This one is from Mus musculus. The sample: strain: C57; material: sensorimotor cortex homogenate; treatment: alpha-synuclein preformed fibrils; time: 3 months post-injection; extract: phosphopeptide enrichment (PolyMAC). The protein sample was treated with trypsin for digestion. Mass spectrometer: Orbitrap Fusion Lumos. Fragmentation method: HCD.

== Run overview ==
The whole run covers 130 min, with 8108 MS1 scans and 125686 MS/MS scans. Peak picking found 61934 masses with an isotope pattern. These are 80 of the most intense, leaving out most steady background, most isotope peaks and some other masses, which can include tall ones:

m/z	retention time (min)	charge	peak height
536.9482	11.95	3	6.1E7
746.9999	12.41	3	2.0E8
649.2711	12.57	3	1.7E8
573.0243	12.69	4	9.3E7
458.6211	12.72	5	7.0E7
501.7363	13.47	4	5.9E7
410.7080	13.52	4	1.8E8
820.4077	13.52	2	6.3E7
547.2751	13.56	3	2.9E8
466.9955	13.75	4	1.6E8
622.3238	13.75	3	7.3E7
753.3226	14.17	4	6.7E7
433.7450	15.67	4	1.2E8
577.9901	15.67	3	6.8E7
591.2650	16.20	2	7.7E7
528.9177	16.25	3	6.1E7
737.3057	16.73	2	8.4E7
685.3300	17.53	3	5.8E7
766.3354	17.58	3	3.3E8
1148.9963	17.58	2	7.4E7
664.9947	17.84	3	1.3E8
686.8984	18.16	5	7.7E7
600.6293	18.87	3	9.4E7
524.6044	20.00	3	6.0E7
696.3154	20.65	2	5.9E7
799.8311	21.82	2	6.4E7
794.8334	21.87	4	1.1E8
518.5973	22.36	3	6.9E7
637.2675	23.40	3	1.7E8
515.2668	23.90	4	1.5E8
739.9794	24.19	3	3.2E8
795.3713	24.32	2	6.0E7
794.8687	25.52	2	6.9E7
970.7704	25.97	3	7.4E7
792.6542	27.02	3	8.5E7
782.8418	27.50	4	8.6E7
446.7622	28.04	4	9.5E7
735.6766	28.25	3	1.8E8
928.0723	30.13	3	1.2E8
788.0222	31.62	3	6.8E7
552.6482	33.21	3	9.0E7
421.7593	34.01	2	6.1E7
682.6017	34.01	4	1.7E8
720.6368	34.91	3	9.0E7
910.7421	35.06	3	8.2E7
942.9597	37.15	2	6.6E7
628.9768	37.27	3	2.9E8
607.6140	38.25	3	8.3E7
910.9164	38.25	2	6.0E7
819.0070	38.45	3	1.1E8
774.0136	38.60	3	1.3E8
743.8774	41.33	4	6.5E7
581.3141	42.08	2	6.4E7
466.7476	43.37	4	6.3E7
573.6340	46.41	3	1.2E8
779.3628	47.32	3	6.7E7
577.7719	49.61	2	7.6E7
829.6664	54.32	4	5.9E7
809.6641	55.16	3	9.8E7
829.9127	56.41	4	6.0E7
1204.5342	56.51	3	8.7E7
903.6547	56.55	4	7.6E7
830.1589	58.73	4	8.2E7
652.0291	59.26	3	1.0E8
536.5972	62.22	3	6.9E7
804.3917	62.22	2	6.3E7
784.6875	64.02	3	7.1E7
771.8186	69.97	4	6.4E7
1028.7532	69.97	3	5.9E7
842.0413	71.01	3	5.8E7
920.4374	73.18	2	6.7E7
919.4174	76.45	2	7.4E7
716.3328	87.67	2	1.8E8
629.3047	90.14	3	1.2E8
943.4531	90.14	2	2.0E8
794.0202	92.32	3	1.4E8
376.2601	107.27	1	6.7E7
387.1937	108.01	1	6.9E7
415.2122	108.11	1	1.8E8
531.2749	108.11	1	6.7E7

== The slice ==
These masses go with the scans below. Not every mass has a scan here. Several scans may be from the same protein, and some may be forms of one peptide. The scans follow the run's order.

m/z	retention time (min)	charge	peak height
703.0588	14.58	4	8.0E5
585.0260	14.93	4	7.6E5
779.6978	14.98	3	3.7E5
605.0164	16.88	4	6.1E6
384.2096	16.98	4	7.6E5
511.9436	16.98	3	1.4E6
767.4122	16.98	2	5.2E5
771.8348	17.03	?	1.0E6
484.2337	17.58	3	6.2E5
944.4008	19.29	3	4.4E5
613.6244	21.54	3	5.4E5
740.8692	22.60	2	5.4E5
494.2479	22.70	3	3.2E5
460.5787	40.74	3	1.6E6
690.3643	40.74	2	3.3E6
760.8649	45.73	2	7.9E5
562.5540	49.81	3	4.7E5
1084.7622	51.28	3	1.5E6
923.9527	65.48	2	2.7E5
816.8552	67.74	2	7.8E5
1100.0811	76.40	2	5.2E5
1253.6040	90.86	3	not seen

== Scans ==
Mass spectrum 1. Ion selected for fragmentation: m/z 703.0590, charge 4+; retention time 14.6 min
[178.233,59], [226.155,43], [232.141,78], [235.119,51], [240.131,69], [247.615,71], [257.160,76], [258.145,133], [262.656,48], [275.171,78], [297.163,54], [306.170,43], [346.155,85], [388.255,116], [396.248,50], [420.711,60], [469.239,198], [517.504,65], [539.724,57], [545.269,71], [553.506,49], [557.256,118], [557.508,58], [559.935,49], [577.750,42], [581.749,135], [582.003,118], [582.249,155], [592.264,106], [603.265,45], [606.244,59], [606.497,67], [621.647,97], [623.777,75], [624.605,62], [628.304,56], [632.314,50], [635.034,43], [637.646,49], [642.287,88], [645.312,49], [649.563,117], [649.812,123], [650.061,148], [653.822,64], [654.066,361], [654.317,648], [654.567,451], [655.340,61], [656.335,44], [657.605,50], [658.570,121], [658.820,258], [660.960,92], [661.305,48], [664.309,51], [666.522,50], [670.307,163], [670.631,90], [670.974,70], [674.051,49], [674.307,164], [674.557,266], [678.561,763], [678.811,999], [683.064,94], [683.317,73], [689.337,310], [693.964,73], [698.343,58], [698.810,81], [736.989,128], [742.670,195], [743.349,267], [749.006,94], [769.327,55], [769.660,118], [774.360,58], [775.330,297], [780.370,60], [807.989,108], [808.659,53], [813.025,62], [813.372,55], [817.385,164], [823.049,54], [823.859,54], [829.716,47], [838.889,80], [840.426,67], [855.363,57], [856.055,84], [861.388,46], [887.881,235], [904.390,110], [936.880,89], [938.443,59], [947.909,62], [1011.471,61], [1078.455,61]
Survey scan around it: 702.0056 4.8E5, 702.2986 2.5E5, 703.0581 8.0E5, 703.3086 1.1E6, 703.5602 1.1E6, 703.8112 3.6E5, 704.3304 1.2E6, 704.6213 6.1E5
Top candidate: RRT[+79.9663]QS[+79.9663]SGQDGRPQEEPHAEDLQK (0.60) / RRT[+79.9663]QSS[+79.9663]GQDGRPQEEPHAEDLQK (0.30) / RRTQS[+79.9663]S[+79.9663]GQDGRPQEEPHAEDLQK (0.05)
From: Phosphatidylinositol 4-phosphate 5-kinase type-1 gamma (Pip5k1c, O70161)
Annotated peaks, assuming the first: 247.615 -> b3^2 | 257.160 -> y2-H2O | 258.145 -> y2-NH3 | 262.656 -> b4-H3PO4^2 | 275.171 -> y2 | 346.155 -> b5-H3PO4^2 | 388.255 -> y3 | 396.248 -> b3-H3PO4 | 420.711 -> y7^2 | 469.239 -> y8^2 | 539.724 -> b9-H3PO4^2 | 545.269 -> y14^3 | 632.314 -> y5 | 645.312 -> y17^3 | 674.307 -> y18^3 | 678.561 -> parent-H3PO4^4 | 678.811 -> parent-H3PO4^4 13C | 698.810 -> parent-NH3^4 | 769.660 -> b19^3 | 780.370 -> y13-NH3^2 | 807.989 -> b20^3 | 817.385 -> y14^2 | 840.426 -> y7 | 887.881 -> b15-H3PO4^2 | 936.880 -> b15^2 | 1078.455 -> b9-H3PO4

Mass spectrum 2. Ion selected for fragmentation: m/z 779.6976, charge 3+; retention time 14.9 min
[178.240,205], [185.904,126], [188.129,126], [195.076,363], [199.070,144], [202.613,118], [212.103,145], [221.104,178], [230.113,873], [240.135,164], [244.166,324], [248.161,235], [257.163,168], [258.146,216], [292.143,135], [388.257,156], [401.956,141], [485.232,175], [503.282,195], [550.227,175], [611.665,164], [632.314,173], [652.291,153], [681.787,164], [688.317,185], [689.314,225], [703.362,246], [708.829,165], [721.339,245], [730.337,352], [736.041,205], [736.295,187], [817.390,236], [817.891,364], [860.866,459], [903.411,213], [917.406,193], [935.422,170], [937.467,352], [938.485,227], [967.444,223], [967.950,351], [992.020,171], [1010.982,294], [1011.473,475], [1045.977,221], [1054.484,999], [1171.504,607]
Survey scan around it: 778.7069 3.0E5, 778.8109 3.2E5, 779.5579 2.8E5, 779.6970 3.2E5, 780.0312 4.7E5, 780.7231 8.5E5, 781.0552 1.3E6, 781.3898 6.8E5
Top candidate: TQSSGQDGRPQEEPHAEDLQK (0.99)
From: Phosphatidylinositol 4-phosphate 5-kinase type-1 gamma (Pip5k1c, O70161)
Annotated peaks: 212.103 -> b2-H2O | 230.113 -> b2 | 258.146 -> y2-NH3 | 388.257 -> y3 | 503.282 -> y4 | 550.227 -> internal-PHAED | 632.314 -> y5 | 703.362 -> y6 | 817.390 -> y14^2 | 817.891 -> y14^2 13C | 917.406 -> b9 | 937.467 -> y8 | 967.444 -> y17^2 | 967.950 -> y17^2 13C | 1010.982 -> y18^2 | 1045.977 -> y19-NH3^2 | 1054.484 -> y19^2

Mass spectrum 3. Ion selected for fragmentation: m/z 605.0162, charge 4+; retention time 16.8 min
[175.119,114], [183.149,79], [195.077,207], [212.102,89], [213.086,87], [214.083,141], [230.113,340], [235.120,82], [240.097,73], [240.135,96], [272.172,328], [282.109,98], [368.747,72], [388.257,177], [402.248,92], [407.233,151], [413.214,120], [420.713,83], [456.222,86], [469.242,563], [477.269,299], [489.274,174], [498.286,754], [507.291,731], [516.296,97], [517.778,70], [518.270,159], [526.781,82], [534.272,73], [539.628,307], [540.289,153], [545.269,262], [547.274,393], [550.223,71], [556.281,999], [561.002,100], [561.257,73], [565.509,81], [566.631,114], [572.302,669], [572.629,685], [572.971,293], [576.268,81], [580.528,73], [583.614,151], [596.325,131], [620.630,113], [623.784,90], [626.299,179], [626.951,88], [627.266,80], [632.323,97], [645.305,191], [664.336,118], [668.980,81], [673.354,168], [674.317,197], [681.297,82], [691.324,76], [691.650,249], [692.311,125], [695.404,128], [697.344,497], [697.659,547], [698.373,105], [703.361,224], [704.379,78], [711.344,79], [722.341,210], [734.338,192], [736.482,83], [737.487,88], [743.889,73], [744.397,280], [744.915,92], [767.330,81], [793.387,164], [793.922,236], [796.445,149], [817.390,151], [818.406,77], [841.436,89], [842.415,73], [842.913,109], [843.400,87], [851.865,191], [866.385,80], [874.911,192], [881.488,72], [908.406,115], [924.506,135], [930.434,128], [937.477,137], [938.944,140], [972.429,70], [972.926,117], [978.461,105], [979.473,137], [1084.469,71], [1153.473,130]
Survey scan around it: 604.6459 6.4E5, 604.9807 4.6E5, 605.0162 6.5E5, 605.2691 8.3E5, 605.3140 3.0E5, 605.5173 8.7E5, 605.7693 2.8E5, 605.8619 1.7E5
Relative to scan 2, this peptide measures about 79.96 Da heavier. The peaks in common include scan 2's b2, y3, y5, y6, y8 and y14^2.
Top candidate: TQS[+79.9663]SGQDGRPQEEPHAEDLQK (0.55) / TQSS[+79.9663]GQDGRPQEEPHAEDLQK (0.40)
From: Phosphatidylinositol 4-phosphate 5-kinase type-1 gamma (Pip5k1c, O70161)
Annotated peaks, assuming the first: 212.102 -> b2-H2O | 213.086 -> b2-NH3 | 230.113 -> b2 | 388.257 -> y3 | 420.713 -> y7^2 | 469.242 -> y8^2 | 545.269 -> y14^3 | 580.528 -> parent-H3PO4^4 | 583.614 -> y15^3 | 626.299 -> y16^3 | 632.323 -> y5 | 645.305 -> y17^3 | 674.317 -> y18^3 | 703.361 -> y6 | 817.390 -> y14^2 | 866.385 -> y15-NH3^2 | 874.911 -> y15^2 | 930.434 -> y16-NH3^2 | 937.477 -> y8 | 938.944 -> y16^2

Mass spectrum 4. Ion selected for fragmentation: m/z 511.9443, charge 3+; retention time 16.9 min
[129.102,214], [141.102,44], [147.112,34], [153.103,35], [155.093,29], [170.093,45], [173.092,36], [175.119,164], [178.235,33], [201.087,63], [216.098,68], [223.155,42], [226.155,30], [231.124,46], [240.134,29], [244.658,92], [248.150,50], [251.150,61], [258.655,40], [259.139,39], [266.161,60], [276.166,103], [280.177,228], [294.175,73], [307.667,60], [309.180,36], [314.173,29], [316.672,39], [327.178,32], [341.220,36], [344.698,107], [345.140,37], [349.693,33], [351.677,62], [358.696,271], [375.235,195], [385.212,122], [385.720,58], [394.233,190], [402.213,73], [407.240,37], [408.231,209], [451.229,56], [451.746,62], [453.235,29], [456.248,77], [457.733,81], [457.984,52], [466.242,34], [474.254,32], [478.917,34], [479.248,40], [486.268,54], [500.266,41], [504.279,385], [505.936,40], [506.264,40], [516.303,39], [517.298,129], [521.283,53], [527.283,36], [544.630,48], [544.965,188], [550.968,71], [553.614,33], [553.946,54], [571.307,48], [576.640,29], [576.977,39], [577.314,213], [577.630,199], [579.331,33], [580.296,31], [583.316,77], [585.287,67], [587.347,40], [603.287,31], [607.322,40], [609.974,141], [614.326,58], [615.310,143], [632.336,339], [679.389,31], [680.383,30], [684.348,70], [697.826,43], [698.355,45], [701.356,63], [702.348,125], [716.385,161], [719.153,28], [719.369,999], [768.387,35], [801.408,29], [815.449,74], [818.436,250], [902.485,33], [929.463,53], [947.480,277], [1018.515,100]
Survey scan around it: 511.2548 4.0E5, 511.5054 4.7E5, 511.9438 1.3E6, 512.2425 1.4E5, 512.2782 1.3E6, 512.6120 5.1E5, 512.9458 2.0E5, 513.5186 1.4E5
Top candidate: HKHIAEVSQEVTR (0.99)
From: Syntaxin-binding protein 1 (Stxbp1, O08599)
Annotated peaks: 173.092 -> internal-AE-CO | 175.119 -> y1 | 201.087 -> internal-AE | 216.098 -> internal-SQ | 223.155 -> internal-HI-CO | 248.150 -> b2-H2O | 251.150 -> internal-HI | 258.655 -> b4^2 | 259.139 -> y2-NH3 | 266.161 -> b2 | 276.166 -> y2 | 294.175 -> b5^2 | 307.667 -> y5-H2O^2 | 314.173 -> internal-IAE | 316.672 -> y5^2 | 345.140 -> internal-SQE | 349.693 -> b6-H2O^2 | 351.677 -> y6-NH3^2 | 358.696 -> b6^2 | 375.235 -> y3 | 385.212 -> b3-H2O | 408.231 -> b7^2 | 451.229 -> internal-HIAE | 451.746 -> b8^2 | 486.268 -> y4-H2O | 504.279 -> y4 | 505.936 -> parent-H2O^3 | 506.264 -> parent-NH3^3 | 516.303 -> b4 | 580.296 -> b10^2 | 587.347 -> b5 | 614.326 -> y5-H2O | 615.310 -> y5-NH3 | 632.336 -> y5 | 701.356 -> y6-H2O | 702.348 -> y6-NH3 | 716.385 -> b6 | 719.369 -> y6 | 801.408 -> y7-NH3 | 815.449 -> b7 | 818.436 -> y7 | 902.485 -> b8 | 929.463 -> y8-H2O | 947.480 -> y8 | 1018.515 -> y9

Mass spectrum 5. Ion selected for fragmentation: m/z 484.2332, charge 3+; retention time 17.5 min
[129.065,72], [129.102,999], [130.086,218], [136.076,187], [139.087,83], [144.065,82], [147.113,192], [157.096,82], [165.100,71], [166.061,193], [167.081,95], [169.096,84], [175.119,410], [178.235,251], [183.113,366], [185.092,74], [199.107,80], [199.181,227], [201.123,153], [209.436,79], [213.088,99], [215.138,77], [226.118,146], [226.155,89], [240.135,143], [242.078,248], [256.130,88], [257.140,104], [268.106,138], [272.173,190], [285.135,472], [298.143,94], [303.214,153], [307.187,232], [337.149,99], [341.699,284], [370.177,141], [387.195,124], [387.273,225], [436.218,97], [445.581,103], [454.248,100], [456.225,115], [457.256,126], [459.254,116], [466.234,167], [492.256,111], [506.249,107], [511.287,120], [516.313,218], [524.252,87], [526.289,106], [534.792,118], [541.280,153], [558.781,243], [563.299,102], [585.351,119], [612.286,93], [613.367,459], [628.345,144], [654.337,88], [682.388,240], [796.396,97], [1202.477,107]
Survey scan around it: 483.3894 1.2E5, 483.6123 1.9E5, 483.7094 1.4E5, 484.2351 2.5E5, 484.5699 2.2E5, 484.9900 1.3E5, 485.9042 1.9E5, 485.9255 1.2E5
Top candidate: FHSGNKS[+79.9663]PEVLR (0.98)
From: Chloride channel CLIC-like protein 1 (Clcc1, Q99LI2)
Annotated peaks: 175.119 -> y1 | 257.140 -> a2 | 285.135 -> b2 | 307.187 -> y5^2 | 341.699 -> y6-H3PO4^2 | 387.195 -> internal-SGNK | 387.273 -> y3 | 516.313 -> y4 | 534.792 -> y10-H3PO4^2 | 613.367 -> y5 | 682.388 -> y6-H3PO4

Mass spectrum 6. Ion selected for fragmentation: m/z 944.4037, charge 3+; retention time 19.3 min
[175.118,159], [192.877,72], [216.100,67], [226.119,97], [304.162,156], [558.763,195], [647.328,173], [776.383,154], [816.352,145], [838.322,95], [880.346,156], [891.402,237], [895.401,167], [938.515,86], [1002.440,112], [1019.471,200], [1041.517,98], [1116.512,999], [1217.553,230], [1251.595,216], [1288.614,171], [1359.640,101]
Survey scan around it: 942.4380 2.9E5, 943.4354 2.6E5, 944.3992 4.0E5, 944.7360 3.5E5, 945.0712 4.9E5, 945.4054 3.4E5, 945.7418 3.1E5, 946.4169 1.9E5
Top candidate: KS[+79.9663]ADAGSQKDSDDSAATPQDETIEER (0.25) / KSADAGS[+79.9663]QKDSDDSAATPQDETIEER (0.25) / KSADAGSQKDS[+79.9663]DDSAATPQDETIEER (0.25) / KSADAGSQKDSDDS[+79.9663]AATPQDETIEER (0.15)
From: Triple functional domain protein (Trio, Q0KL02)
Annotated peaks, assuming the first: 175.118 -> y1 | 216.100 -> internal-SQ | 226.119 -> internal-PQ | 304.162 -> y2 | 558.763 -> y9^2 | 647.328 -> y5 | 776.383 -> y6 | 891.402 -> y7 | 1002.440 -> y8-NH3 | 1019.471 -> y8 | 1116.512 -> y9 | 1217.553 -> y10 | 1288.614 -> y11 | 1359.640 -> y12

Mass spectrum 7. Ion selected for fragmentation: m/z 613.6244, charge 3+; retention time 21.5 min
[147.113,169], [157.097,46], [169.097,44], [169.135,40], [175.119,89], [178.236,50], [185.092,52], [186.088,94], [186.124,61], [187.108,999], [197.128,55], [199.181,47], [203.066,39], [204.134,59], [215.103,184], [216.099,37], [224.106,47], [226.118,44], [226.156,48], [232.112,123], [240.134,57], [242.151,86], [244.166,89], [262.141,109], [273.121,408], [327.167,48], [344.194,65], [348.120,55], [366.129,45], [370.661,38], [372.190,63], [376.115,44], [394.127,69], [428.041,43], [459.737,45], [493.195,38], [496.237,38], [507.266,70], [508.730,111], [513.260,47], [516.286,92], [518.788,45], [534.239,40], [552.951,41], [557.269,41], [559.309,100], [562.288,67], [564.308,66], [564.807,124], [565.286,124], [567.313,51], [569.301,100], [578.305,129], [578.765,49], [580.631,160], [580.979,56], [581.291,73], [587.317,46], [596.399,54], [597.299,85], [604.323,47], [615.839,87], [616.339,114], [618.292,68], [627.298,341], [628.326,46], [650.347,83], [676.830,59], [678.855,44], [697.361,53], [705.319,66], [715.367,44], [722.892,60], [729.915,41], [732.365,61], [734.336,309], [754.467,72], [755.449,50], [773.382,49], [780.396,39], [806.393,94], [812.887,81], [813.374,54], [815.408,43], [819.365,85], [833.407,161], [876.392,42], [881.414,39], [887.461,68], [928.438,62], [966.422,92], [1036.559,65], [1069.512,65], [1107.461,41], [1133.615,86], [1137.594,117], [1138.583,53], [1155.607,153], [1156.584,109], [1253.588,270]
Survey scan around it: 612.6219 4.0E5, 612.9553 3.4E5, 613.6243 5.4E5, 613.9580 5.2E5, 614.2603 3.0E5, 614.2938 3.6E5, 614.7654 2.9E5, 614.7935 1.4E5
Top candidate: DVSGQVPSAGKSS[+79.9663]PTVDK (0.90) / DVSGQVPSAGKS[+79.9663]SPTVDK (0.05)
From: Chloride channel CLIC-like protein 1 (Clcc1, Q99LI2)
Annotated peaks, assuming the first: 147.113 -> y1 | 187.108 -> a2 | 215.103 -> b2 | 216.099 -> internal-SAG | 262.141 -> y2 | 273.121 -> internal-SGQ | 344.194 -> internal-SAGK | 372.190 -> internal-VSGQ | 559.309 -> y5 | 578.305 -> y12-H3PO4^2 | 578.765 -> y11^2 | 618.292 -> y12-H2O^2 | 627.298 -> y12^2 | 628.326 -> y6-H3PO4 | 676.830 -> y13^2 | 715.367 -> y7-H3PO4 | 812.887 -> y16^2 | 881.414 -> b10-NH3 | 1069.512 -> y10 | 1155.607 -> y12-H3PO4 | 1253.588 -> y12

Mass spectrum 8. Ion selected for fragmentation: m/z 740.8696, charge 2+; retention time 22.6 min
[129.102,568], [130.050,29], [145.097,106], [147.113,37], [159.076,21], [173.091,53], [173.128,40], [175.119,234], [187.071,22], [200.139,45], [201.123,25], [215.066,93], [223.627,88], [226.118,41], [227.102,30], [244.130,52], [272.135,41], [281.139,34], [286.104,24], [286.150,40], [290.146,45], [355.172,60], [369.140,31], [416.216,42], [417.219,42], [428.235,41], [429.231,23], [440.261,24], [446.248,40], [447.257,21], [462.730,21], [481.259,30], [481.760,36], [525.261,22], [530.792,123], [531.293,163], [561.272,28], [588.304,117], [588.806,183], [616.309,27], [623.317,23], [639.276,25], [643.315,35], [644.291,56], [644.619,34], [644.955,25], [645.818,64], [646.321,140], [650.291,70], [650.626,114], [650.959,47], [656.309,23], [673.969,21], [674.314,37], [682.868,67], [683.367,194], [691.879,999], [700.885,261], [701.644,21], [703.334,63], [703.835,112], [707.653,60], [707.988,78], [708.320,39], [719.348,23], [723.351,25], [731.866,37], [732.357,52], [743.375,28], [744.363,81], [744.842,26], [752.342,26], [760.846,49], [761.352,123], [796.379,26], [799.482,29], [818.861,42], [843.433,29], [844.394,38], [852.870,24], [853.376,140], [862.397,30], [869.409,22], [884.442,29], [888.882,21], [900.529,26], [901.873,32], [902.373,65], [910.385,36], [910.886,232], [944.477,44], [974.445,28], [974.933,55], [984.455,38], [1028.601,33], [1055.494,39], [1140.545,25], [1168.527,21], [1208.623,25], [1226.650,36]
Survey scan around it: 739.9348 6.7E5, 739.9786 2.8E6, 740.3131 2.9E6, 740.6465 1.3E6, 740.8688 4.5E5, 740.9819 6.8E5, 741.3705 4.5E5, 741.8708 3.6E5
Top candidate: RES[+79.9663]QTALVVNQR (0.95)
From: Transmembrane protein 100 (Tmem100, Q9CQG9)
Annotated peaks: 175.119 -> y1 | 286.150 -> b2 | 355.172 -> b3-H3PO4 | 417.219 -> y3 | 691.879 -> parent-H3PO4^2 | 731.866 -> parent-H2O^2 | 732.357 -> parent-NH3^2 | 799.482 -> y7 | 900.529 -> y8 | 1028.601 -> y9 | 1208.623 -> b11-H3PO4 | 1226.650 -> y11-H3PO4

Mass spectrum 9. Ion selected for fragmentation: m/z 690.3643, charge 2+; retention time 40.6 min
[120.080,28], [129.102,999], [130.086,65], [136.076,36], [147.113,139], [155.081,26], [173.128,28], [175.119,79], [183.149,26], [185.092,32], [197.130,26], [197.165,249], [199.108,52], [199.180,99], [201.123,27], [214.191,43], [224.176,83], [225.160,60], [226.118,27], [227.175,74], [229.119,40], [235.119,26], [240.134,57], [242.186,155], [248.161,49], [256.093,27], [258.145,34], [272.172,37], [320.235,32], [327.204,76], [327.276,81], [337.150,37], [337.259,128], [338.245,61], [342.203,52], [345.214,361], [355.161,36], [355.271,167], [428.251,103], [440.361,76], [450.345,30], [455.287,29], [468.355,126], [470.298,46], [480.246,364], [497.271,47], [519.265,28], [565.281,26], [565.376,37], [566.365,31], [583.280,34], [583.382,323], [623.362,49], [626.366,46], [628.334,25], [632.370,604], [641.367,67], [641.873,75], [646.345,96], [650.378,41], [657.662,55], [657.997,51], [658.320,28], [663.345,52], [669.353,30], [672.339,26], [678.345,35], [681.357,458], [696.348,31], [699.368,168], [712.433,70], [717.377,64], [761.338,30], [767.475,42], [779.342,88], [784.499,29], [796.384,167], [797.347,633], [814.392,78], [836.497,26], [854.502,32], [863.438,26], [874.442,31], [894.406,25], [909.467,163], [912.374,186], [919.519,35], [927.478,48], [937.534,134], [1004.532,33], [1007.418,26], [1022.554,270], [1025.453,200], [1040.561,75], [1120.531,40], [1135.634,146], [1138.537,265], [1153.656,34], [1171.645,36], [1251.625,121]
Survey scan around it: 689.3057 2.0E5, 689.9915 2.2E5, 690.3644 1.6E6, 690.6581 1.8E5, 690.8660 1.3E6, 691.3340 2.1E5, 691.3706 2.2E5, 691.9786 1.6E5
Top candidate: KLLLDPSST[+79.9663]PTK (0.98)
From: Ragulator complex protein LAMTOR1 (Lamtor1, Q9CQ22)
Annotated peaks: 129.102 -> y1-H2O | 130.086 -> y1-NH3 | 147.113 -> y1 | 185.092 -> internal-PS | 199.108 -> internal-PT | 199.180 -> internal-LL-CO | 201.123 -> internal-LD-CO | 214.191 -> a2 | 224.176 -> b2-H2O | 225.160 -> b2-NH3 | 227.175 -> internal-LL | 229.119 -> internal-LD | 242.186 -> b2 | 248.161 -> y2 | 327.204 -> y3-H2O | 327.276 -> a3 | 337.259 -> b3-H2O | 338.245 -> b3-NH3 | 342.203 -> internal-LLD | 345.214 -> y3 | 355.271 -> b3 | 428.251 -> y4-H3PO4 | 440.361 -> a4 | 450.345 -> b4-H2O | 455.287 -> internal-LLLD | 468.355 -> b4 | 565.376 -> b5-H2O | 583.382 -> b5 | 681.357 -> parent-H2O^2 | 699.368 -> y7-H3PO4 | 767.475 -> b7 | 779.342 -> y7-H2O | 797.347 -> y7 | 814.392 -> y8-H3PO4 | 836.497 -> b8-H2O | 854.502 -> b8 | 912.374 -> y8 | 927.478 -> y9-H3PO4 | 937.534 -> b9-H3PO4 | 1025.453 -> y9 | 1040.561 -> y10-H3PO4 | 1120.531 -> y10-H2O | 1135.634 -> b11-H3PO4 | 1138.537 -> y10 | 1153.656 -> y11-H3PO4 | 1251.625 -> y11

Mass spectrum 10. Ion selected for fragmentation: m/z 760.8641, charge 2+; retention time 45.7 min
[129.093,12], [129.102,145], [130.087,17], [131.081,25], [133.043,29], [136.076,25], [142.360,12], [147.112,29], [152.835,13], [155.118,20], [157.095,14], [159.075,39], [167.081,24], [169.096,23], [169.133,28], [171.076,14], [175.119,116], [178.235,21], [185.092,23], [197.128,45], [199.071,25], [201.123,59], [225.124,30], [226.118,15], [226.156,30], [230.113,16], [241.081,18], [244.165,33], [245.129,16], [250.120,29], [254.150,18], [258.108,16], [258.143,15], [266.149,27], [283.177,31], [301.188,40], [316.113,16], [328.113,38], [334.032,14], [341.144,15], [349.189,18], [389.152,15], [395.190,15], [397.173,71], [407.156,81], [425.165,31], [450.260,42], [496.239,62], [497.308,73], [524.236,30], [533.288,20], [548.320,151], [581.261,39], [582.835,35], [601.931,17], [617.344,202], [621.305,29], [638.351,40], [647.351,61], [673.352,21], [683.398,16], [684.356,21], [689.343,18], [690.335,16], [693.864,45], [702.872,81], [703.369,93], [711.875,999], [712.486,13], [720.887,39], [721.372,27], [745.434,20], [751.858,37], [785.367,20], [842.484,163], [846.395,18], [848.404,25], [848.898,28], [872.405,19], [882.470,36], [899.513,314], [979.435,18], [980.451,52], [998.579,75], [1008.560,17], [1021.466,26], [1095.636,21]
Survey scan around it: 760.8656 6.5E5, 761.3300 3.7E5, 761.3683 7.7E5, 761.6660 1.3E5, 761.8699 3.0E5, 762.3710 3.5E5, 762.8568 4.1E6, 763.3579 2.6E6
Top candidate: [+42.0106]-SES[+79.9663]PVGPKPTMLR (0.98)
From: Tensin-3 (Tns3, Q5SSZ5)
Annotated peaks: 129.102 -> internal-VG-CO | 157.095 -> internal-VG | 169.133 -> internal-PV-CO | 175.119 -> y1 | 197.128 -> internal-PV | 226.156 -> internal-PK | 241.081 -> b2-H2O | 245.129 -> internal-ML | 254.150 -> internal-PVG | 283.177 -> internal-GPK | 328.113 -> b3-H3PO4 | 425.165 -> b4-H3PO4 | 450.260 -> y8^2 | 524.236 -> b5-H3PO4 | 548.320 -> y10^2 | 581.261 -> b6-H3PO4 | 582.835 -> y11-H3PO4^2 | 617.344 -> y5 | 647.351 -> y12-H3PO4^2 | 711.875 -> parent-H3PO4^2 | 745.434 -> y6 | 751.858 -> parent-H2O^2 | 842.484 -> y7 | 899.513 -> y8 | 998.579 -> y9 | 1095.636 -> y10

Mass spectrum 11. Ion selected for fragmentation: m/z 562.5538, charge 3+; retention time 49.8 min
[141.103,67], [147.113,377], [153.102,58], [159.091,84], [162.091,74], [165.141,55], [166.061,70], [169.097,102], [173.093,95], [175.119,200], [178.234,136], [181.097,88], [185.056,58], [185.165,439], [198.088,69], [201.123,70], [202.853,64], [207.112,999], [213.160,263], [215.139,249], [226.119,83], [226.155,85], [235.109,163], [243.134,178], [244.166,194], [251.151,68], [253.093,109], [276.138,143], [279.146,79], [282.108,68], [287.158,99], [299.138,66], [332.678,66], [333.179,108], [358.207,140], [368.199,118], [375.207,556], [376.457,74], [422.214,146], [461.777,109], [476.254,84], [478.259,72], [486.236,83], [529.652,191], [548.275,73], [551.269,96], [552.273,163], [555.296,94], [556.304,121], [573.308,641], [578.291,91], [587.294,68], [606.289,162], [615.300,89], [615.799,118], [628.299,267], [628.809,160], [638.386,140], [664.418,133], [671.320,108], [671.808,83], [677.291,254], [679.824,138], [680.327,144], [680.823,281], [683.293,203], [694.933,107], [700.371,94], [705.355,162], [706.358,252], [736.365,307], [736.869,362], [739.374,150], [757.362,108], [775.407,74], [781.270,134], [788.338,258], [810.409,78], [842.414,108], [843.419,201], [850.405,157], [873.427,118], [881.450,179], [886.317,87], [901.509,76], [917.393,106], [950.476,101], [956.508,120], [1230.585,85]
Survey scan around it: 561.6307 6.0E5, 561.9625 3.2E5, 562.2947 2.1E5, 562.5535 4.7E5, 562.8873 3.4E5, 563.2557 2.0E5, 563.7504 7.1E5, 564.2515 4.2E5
Top candidate: SFSRS[+79.9663]WS[+79.9663]DPTPMK (0.50) / SFS[+79.9663]RSWS[+79.9663]DPTPMK (0.35) / SFS[+79.9663]RS[+79.9663]WSDPTPMK (0.10)
From: NMDA receptor synaptonuclear signaling and neuronal migration factor (Nsmf, Q99NF2)
Annotated peaks, assuming the first: 147.113 -> y1 | 159.091 -> Imm-W | 207.112 -> a2 | 235.109 -> b2 | 287.158 -> y5^2 | 375.207 -> y3 | 476.254 -> y4 | 555.296 -> y5-H2O | 573.308 -> y5 | 677.291 -> y11-H3PO4^2 | 757.362 -> y7-H3PO4

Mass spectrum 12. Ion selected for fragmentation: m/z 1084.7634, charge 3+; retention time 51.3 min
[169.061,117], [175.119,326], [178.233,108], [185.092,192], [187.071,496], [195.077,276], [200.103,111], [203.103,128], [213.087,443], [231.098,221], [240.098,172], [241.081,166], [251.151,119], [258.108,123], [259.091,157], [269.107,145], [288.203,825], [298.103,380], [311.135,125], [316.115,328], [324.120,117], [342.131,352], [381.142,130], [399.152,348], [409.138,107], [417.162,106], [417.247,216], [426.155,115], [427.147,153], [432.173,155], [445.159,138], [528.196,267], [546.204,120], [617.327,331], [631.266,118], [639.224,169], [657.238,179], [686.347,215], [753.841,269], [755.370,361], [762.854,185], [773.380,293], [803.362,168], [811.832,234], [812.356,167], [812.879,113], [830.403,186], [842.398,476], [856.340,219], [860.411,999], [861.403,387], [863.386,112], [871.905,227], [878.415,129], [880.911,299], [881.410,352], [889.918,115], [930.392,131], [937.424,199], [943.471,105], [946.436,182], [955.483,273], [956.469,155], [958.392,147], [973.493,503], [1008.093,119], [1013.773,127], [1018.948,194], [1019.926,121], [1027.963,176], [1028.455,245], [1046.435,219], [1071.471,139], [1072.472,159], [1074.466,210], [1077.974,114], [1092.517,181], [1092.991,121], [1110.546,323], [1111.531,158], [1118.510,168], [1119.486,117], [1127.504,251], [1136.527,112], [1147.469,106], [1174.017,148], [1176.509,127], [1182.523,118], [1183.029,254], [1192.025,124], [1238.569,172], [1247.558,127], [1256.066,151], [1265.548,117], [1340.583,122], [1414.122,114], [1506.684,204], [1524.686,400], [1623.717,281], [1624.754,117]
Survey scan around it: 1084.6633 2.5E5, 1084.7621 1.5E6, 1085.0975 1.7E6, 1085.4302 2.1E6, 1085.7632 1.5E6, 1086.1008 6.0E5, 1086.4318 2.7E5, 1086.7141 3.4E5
Top candidate: ETEGEEQAQYMHVGS[+79.9663]C[+57.0215]QHLSSS[+79.9663]AEELR (0.65) / ETEGEEQAQY[+79.9663]MHVGSC[+57.0215]QHLSSS[+79.9663]AEELR (0.25) / ETEGEEQAQYMHVGS[+79.9663]C[+57.0215]QHLSS[+79.9663]SAEELR (0.05)
From: Potassium voltage-gated channel subfamily A member 3 (Kcna3, P16390)
Annotated peaks, assuming the first: 175.119 -> y1 | 203.103 -> a2 | 213.087 -> b2-H2O | 231.098 -> b2 | 288.203 -> y2 | 298.103 -> internal-EGE-H2O | 316.115 -> internal-EGE | 342.131 -> b3-H2O | 399.152 -> b4-H2O | 417.162 -> b4 | 417.247 -> y3 | 426.155 -> internal-C[+57.0215]QH | 432.173 -> internal-YMH | 445.159 -> internal-EGEE | 528.196 -> b5-H2O | 546.204 -> b5 | 617.327 -> y5 | 657.238 -> b6-H2O | 686.347 -> y6-H3PO4 | 773.380 -> y7-H3PO4 | 811.832 -> y14-H3PO4^2 | 856.340 -> b8-H2O | 860.411 -> y8-H3PO4 | 958.392 -> y8 | 973.493 -> y9-H3PO4 | 1071.471 -> y9 | 1072.472 -> y9 13C | 1110.546 -> y10-H3PO4 | 1176.509 -> y20-H3PO4^2

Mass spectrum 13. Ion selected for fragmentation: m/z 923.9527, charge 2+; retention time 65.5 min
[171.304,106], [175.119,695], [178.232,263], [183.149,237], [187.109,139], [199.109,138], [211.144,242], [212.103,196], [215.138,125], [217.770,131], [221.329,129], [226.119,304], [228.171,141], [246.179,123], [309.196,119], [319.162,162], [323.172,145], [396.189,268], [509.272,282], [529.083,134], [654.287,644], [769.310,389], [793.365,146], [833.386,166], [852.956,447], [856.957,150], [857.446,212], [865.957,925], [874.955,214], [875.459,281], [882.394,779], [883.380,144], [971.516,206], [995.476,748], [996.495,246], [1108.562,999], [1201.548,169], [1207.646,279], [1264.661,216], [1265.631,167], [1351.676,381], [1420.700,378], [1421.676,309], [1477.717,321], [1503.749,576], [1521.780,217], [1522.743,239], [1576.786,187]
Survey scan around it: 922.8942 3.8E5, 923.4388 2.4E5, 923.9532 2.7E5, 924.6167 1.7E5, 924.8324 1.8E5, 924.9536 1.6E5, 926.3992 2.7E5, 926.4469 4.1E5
Top candidate: KVTS[+79.9663]SGVLLLDNYSDR (0.65) / KVTSS[+79.9663]GVLLLDNYSDR (0.25) / KVT[+79.9663]SSGVLLLDNYSDR (0.10)
From: Phosphodiesterase (Pde4d, E9PVU7) (or a close relative)
Annotated peaks, assuming the first: 175.119 -> y1 | 211.144 -> b2-NH3 | 228.171 -> b2 | 654.287 -> y5 | 769.310 -> y6 | 874.955 -> parent-H3PO4^2 | 875.459 -> parent-H3PO4^2 13C | 882.394 -> y7 | 995.476 -> y8 | 1108.562 -> y9 | 1207.646 -> y10 | 1264.661 -> y11 | 1351.676 -> y12 | 1420.700 -> y13-H3PO4 | 1521.780 -> y14-H3PO4

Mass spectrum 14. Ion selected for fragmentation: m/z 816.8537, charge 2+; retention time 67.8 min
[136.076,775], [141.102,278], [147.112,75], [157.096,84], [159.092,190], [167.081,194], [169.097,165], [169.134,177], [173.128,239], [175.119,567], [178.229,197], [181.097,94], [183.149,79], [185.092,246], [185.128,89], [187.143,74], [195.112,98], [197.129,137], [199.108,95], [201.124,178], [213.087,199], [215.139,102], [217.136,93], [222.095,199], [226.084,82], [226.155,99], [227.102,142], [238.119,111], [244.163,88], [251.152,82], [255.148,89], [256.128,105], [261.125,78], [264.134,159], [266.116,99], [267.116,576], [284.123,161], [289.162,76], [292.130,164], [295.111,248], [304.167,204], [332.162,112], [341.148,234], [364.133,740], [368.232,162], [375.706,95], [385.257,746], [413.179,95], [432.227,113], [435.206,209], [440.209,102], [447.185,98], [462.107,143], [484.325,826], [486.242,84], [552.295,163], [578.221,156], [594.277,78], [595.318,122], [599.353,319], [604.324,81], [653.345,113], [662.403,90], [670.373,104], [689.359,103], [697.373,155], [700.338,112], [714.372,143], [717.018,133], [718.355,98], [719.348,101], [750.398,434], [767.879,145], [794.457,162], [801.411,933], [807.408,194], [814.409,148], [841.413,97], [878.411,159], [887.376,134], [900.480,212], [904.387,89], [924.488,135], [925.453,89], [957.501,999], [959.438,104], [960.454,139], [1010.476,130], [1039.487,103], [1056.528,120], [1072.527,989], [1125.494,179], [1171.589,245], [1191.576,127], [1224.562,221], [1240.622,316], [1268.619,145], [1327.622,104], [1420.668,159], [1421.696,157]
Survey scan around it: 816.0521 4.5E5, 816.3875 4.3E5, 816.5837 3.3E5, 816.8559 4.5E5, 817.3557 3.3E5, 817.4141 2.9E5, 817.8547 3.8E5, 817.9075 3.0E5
Top candidate: MYS[+79.9663]VDGVSDDVPIR (0.99)
From: NMDA receptor synaptonuclear signaling and neuronal migration factor (Nsmf, Q99NF2)
Annotated peaks: 136.076 -> Imm-Y | 157.096 -> internal-GV | 169.134 -> internal-VP-CO | 175.119 -> y1 | 197.129 -> internal-VP | 267.116 -> a2 | 295.111 -> b2 | 364.133 -> b3-H3PO4 | 368.232 -> y3-NH3 | 385.257 -> y3 | 462.107 -> b3 | 484.325 -> y4 | 578.221 -> b5-H3PO4 | 599.353 -> y5 | 714.372 -> y6 | 801.411 -> y7 | 900.480 -> y8 | 957.501 -> y9 | 1072.527 -> y10 | 1171.589 -> y11 | 1240.622 -> y12-H3PO4

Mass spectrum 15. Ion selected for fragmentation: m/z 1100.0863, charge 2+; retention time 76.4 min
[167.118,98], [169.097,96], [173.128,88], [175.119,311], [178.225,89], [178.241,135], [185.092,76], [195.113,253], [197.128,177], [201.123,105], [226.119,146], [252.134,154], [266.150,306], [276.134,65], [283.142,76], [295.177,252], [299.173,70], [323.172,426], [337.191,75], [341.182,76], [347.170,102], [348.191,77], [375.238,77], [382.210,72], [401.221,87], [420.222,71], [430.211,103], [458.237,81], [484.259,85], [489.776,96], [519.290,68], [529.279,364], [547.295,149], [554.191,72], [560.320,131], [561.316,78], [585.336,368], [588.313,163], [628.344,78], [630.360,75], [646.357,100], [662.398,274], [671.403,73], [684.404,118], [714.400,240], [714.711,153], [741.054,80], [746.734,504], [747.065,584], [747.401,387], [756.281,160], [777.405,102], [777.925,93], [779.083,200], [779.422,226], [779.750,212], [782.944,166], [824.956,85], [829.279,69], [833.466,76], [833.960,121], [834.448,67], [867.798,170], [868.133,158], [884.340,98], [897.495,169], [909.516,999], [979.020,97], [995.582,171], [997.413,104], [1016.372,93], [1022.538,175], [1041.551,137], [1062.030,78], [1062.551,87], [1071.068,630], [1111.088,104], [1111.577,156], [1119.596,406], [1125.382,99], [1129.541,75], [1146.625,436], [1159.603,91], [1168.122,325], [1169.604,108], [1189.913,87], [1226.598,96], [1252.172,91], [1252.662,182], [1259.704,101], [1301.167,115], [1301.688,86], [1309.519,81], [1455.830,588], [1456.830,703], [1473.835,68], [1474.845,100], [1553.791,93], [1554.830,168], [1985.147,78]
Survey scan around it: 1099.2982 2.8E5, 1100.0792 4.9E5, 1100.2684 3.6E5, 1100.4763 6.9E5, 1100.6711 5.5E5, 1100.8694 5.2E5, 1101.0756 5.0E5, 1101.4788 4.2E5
Top candidate: TVFAGAVPVLPAS[+79.9663]PPPKDSLR (0.90)
From: Epidermal growth factor receptor substrate 15-like 1 (Eps15l1, Q60902)
Annotated peaks: 173.128 -> a2 | 175.119 -> y1 | 201.123 -> b2 | 276.134 -> internal-FAG | 299.173 -> internal-AGAV | 341.182 -> internal-PKD | 347.170 -> internal-FAGA | 348.191 -> b3 | 375.238 -> y3 | 401.221 -> b4-H2O | 458.237 -> b5-H2O | 529.279 -> b6-H2O | 628.344 -> b7-H2O | 630.360 -> y12-H3PO4^2 | 646.357 -> b7 | 777.405 -> y14^2 | 909.516 -> y8 | 1129.541 -> y10-H2O | 1146.625 -> y11-H3PO4 | 1226.598 -> y11-H2O | 1259.704 -> y12-H3PO4 | 1455.830 -> y14-H3PO4 | 1456.830 -> y14-H3PO4 13C

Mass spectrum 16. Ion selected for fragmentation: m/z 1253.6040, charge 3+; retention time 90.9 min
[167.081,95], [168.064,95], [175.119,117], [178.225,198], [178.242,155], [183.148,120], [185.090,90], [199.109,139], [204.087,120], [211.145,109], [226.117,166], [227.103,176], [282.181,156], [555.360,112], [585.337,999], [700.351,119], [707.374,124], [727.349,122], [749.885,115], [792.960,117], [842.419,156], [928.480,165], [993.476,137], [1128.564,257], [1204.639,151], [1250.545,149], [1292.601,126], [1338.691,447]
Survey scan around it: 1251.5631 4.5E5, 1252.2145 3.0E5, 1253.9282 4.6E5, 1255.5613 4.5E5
Top candidate: AEPT[+79.9663]PLASSAPPAGSLYSSPVNSSAPLAEDIDPELAR as its M+1 isotope (0.15) / AEPTPLASSAPPAGSLYSS[+79.9663]PVNSSAPLAEDIDPELAR as its M+1 isotope (0.15) / AEPTPLASS[+79.9663]APPAGSLYSSPVNSSAPLAEDIDPELAR as its M+1 isotope (0.05) / AEPTPLAS[+79.9663]SAPPAGSLYSSPVNSSAPLAEDIDPELAR as its M+1 isotope (0.05)
From: Hepatocyte growth factor-regulated tyrosine kinase substrate (Hgs, Q99LI8), if the peptide is right
Annotated peaks, assuming the first: 167.081 -> internal-SP-H2O | 175.119 -> y1 | 183.148 -> internal-PL-CO | 185.090 -> internal-SP | 199.109 -> internal-EP-CO | 211.145 -> internal-PL | 226.117 -> internal-PAG | 227.103 -> internal-EP | 282.181 -> internal-PLA | 585.337 -> y5 | 700.351 -> y6 | 928.480 -> y8 | 1128.564 -> y10 | 1338.691 -> y12

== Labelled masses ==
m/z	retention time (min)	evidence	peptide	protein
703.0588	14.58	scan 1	RRT[+79.9663]QS[+79.9663]SGQDGRPQEEPHAEDLQK (site uncertain)	Pip5k1c
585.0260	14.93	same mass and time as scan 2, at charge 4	TQSSGQDGRPQEEPHAEDLQK	Pip5k1c
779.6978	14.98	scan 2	TQSSGQDGRPQEEPHAEDLQK	Pip5k1c
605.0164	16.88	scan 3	TQS[+79.9663]SGQDGRPQEEPHAEDLQK (site uncertain)	Pip5k1c
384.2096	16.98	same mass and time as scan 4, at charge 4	HKHIAEVSQEVTR	Stxbp1
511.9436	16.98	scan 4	HKHIAEVSQEVTR	Stxbp1
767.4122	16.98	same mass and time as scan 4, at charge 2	HKHIAEVSQEVTR	Stxbp1
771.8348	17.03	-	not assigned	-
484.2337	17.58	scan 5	FHSGNKS[+79.9663]PEVLR	Clcc1
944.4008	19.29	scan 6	KS[+79.9663]ADAGSQKDSDDSAATPQDETIEER (site uncertain)	Trio
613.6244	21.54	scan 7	DVSGQVPSAGKSS[+79.9663]PTVDK (site uncertain)	Clcc1
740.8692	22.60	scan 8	RES[+79.9663]QTALVVNQR	Tmem100
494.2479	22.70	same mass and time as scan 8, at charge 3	RES[+79.9663]QTALVVNQR	Tmem100
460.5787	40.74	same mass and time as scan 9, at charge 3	KLLLDPSST[+79.9663]PTK	Lamtor1
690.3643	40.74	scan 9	KLLLDPSST[+79.9663]PTK	Lamtor1
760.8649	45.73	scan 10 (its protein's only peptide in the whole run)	[+42.0106]-SES[+79.9663]PVGPKPTMLR	Tns3 (rests on one peptide)
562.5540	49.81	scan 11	SFSRS[+79.9663]WS[+79.9663]DPTPMK (site uncertain)	Nsmf
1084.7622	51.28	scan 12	ETEGEEQAQYMHVGS[+79.9663]C[+57.0215]QHLSSS[+79.9663]AEELR (site uncertain)	Kcna3
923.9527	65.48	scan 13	KVTS[+79.9663]SGVLLLDNYSDR (site uncertain)	Pde4d (or a close relative)
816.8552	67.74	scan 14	MYS[+79.9663]VDGVSDDVPIR	Nsmf
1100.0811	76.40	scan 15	TVFAGAVPVLPAS[+79.9663]PPPKDSLR	Eps15l1
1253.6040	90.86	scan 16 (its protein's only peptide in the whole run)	AEPT[+79.9663]PLASSAPPAGSLYSSPVNSSAPLAEDIDPELAR as its M+1 isotope (only a guess)	Hgs, if the peptide is right (rests on one peptide)

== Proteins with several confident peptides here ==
- Scans 1, 2 and 3: 2 peptides of Phosphatidylinositol 4-phosphate 5-kinase type-1 gamma (Pip5k1c, O70161). These scans cover residues 550-572 of its 661 residues.
- Scans 5 and 7: 2 peptides of Chloride channel CLIC-like protein 1 (Clcc1, Q99LI2). These scans cover residues 427-438 and 486-503 of its 539 residues.
- Scans 11 and 14: 2 peptides of NMDA receptor synaptonuclear signaling and neuronal migration factor (Nsmf, Q99NF2). These scans cover residues 204-217 and 288-300 of its 532 residues.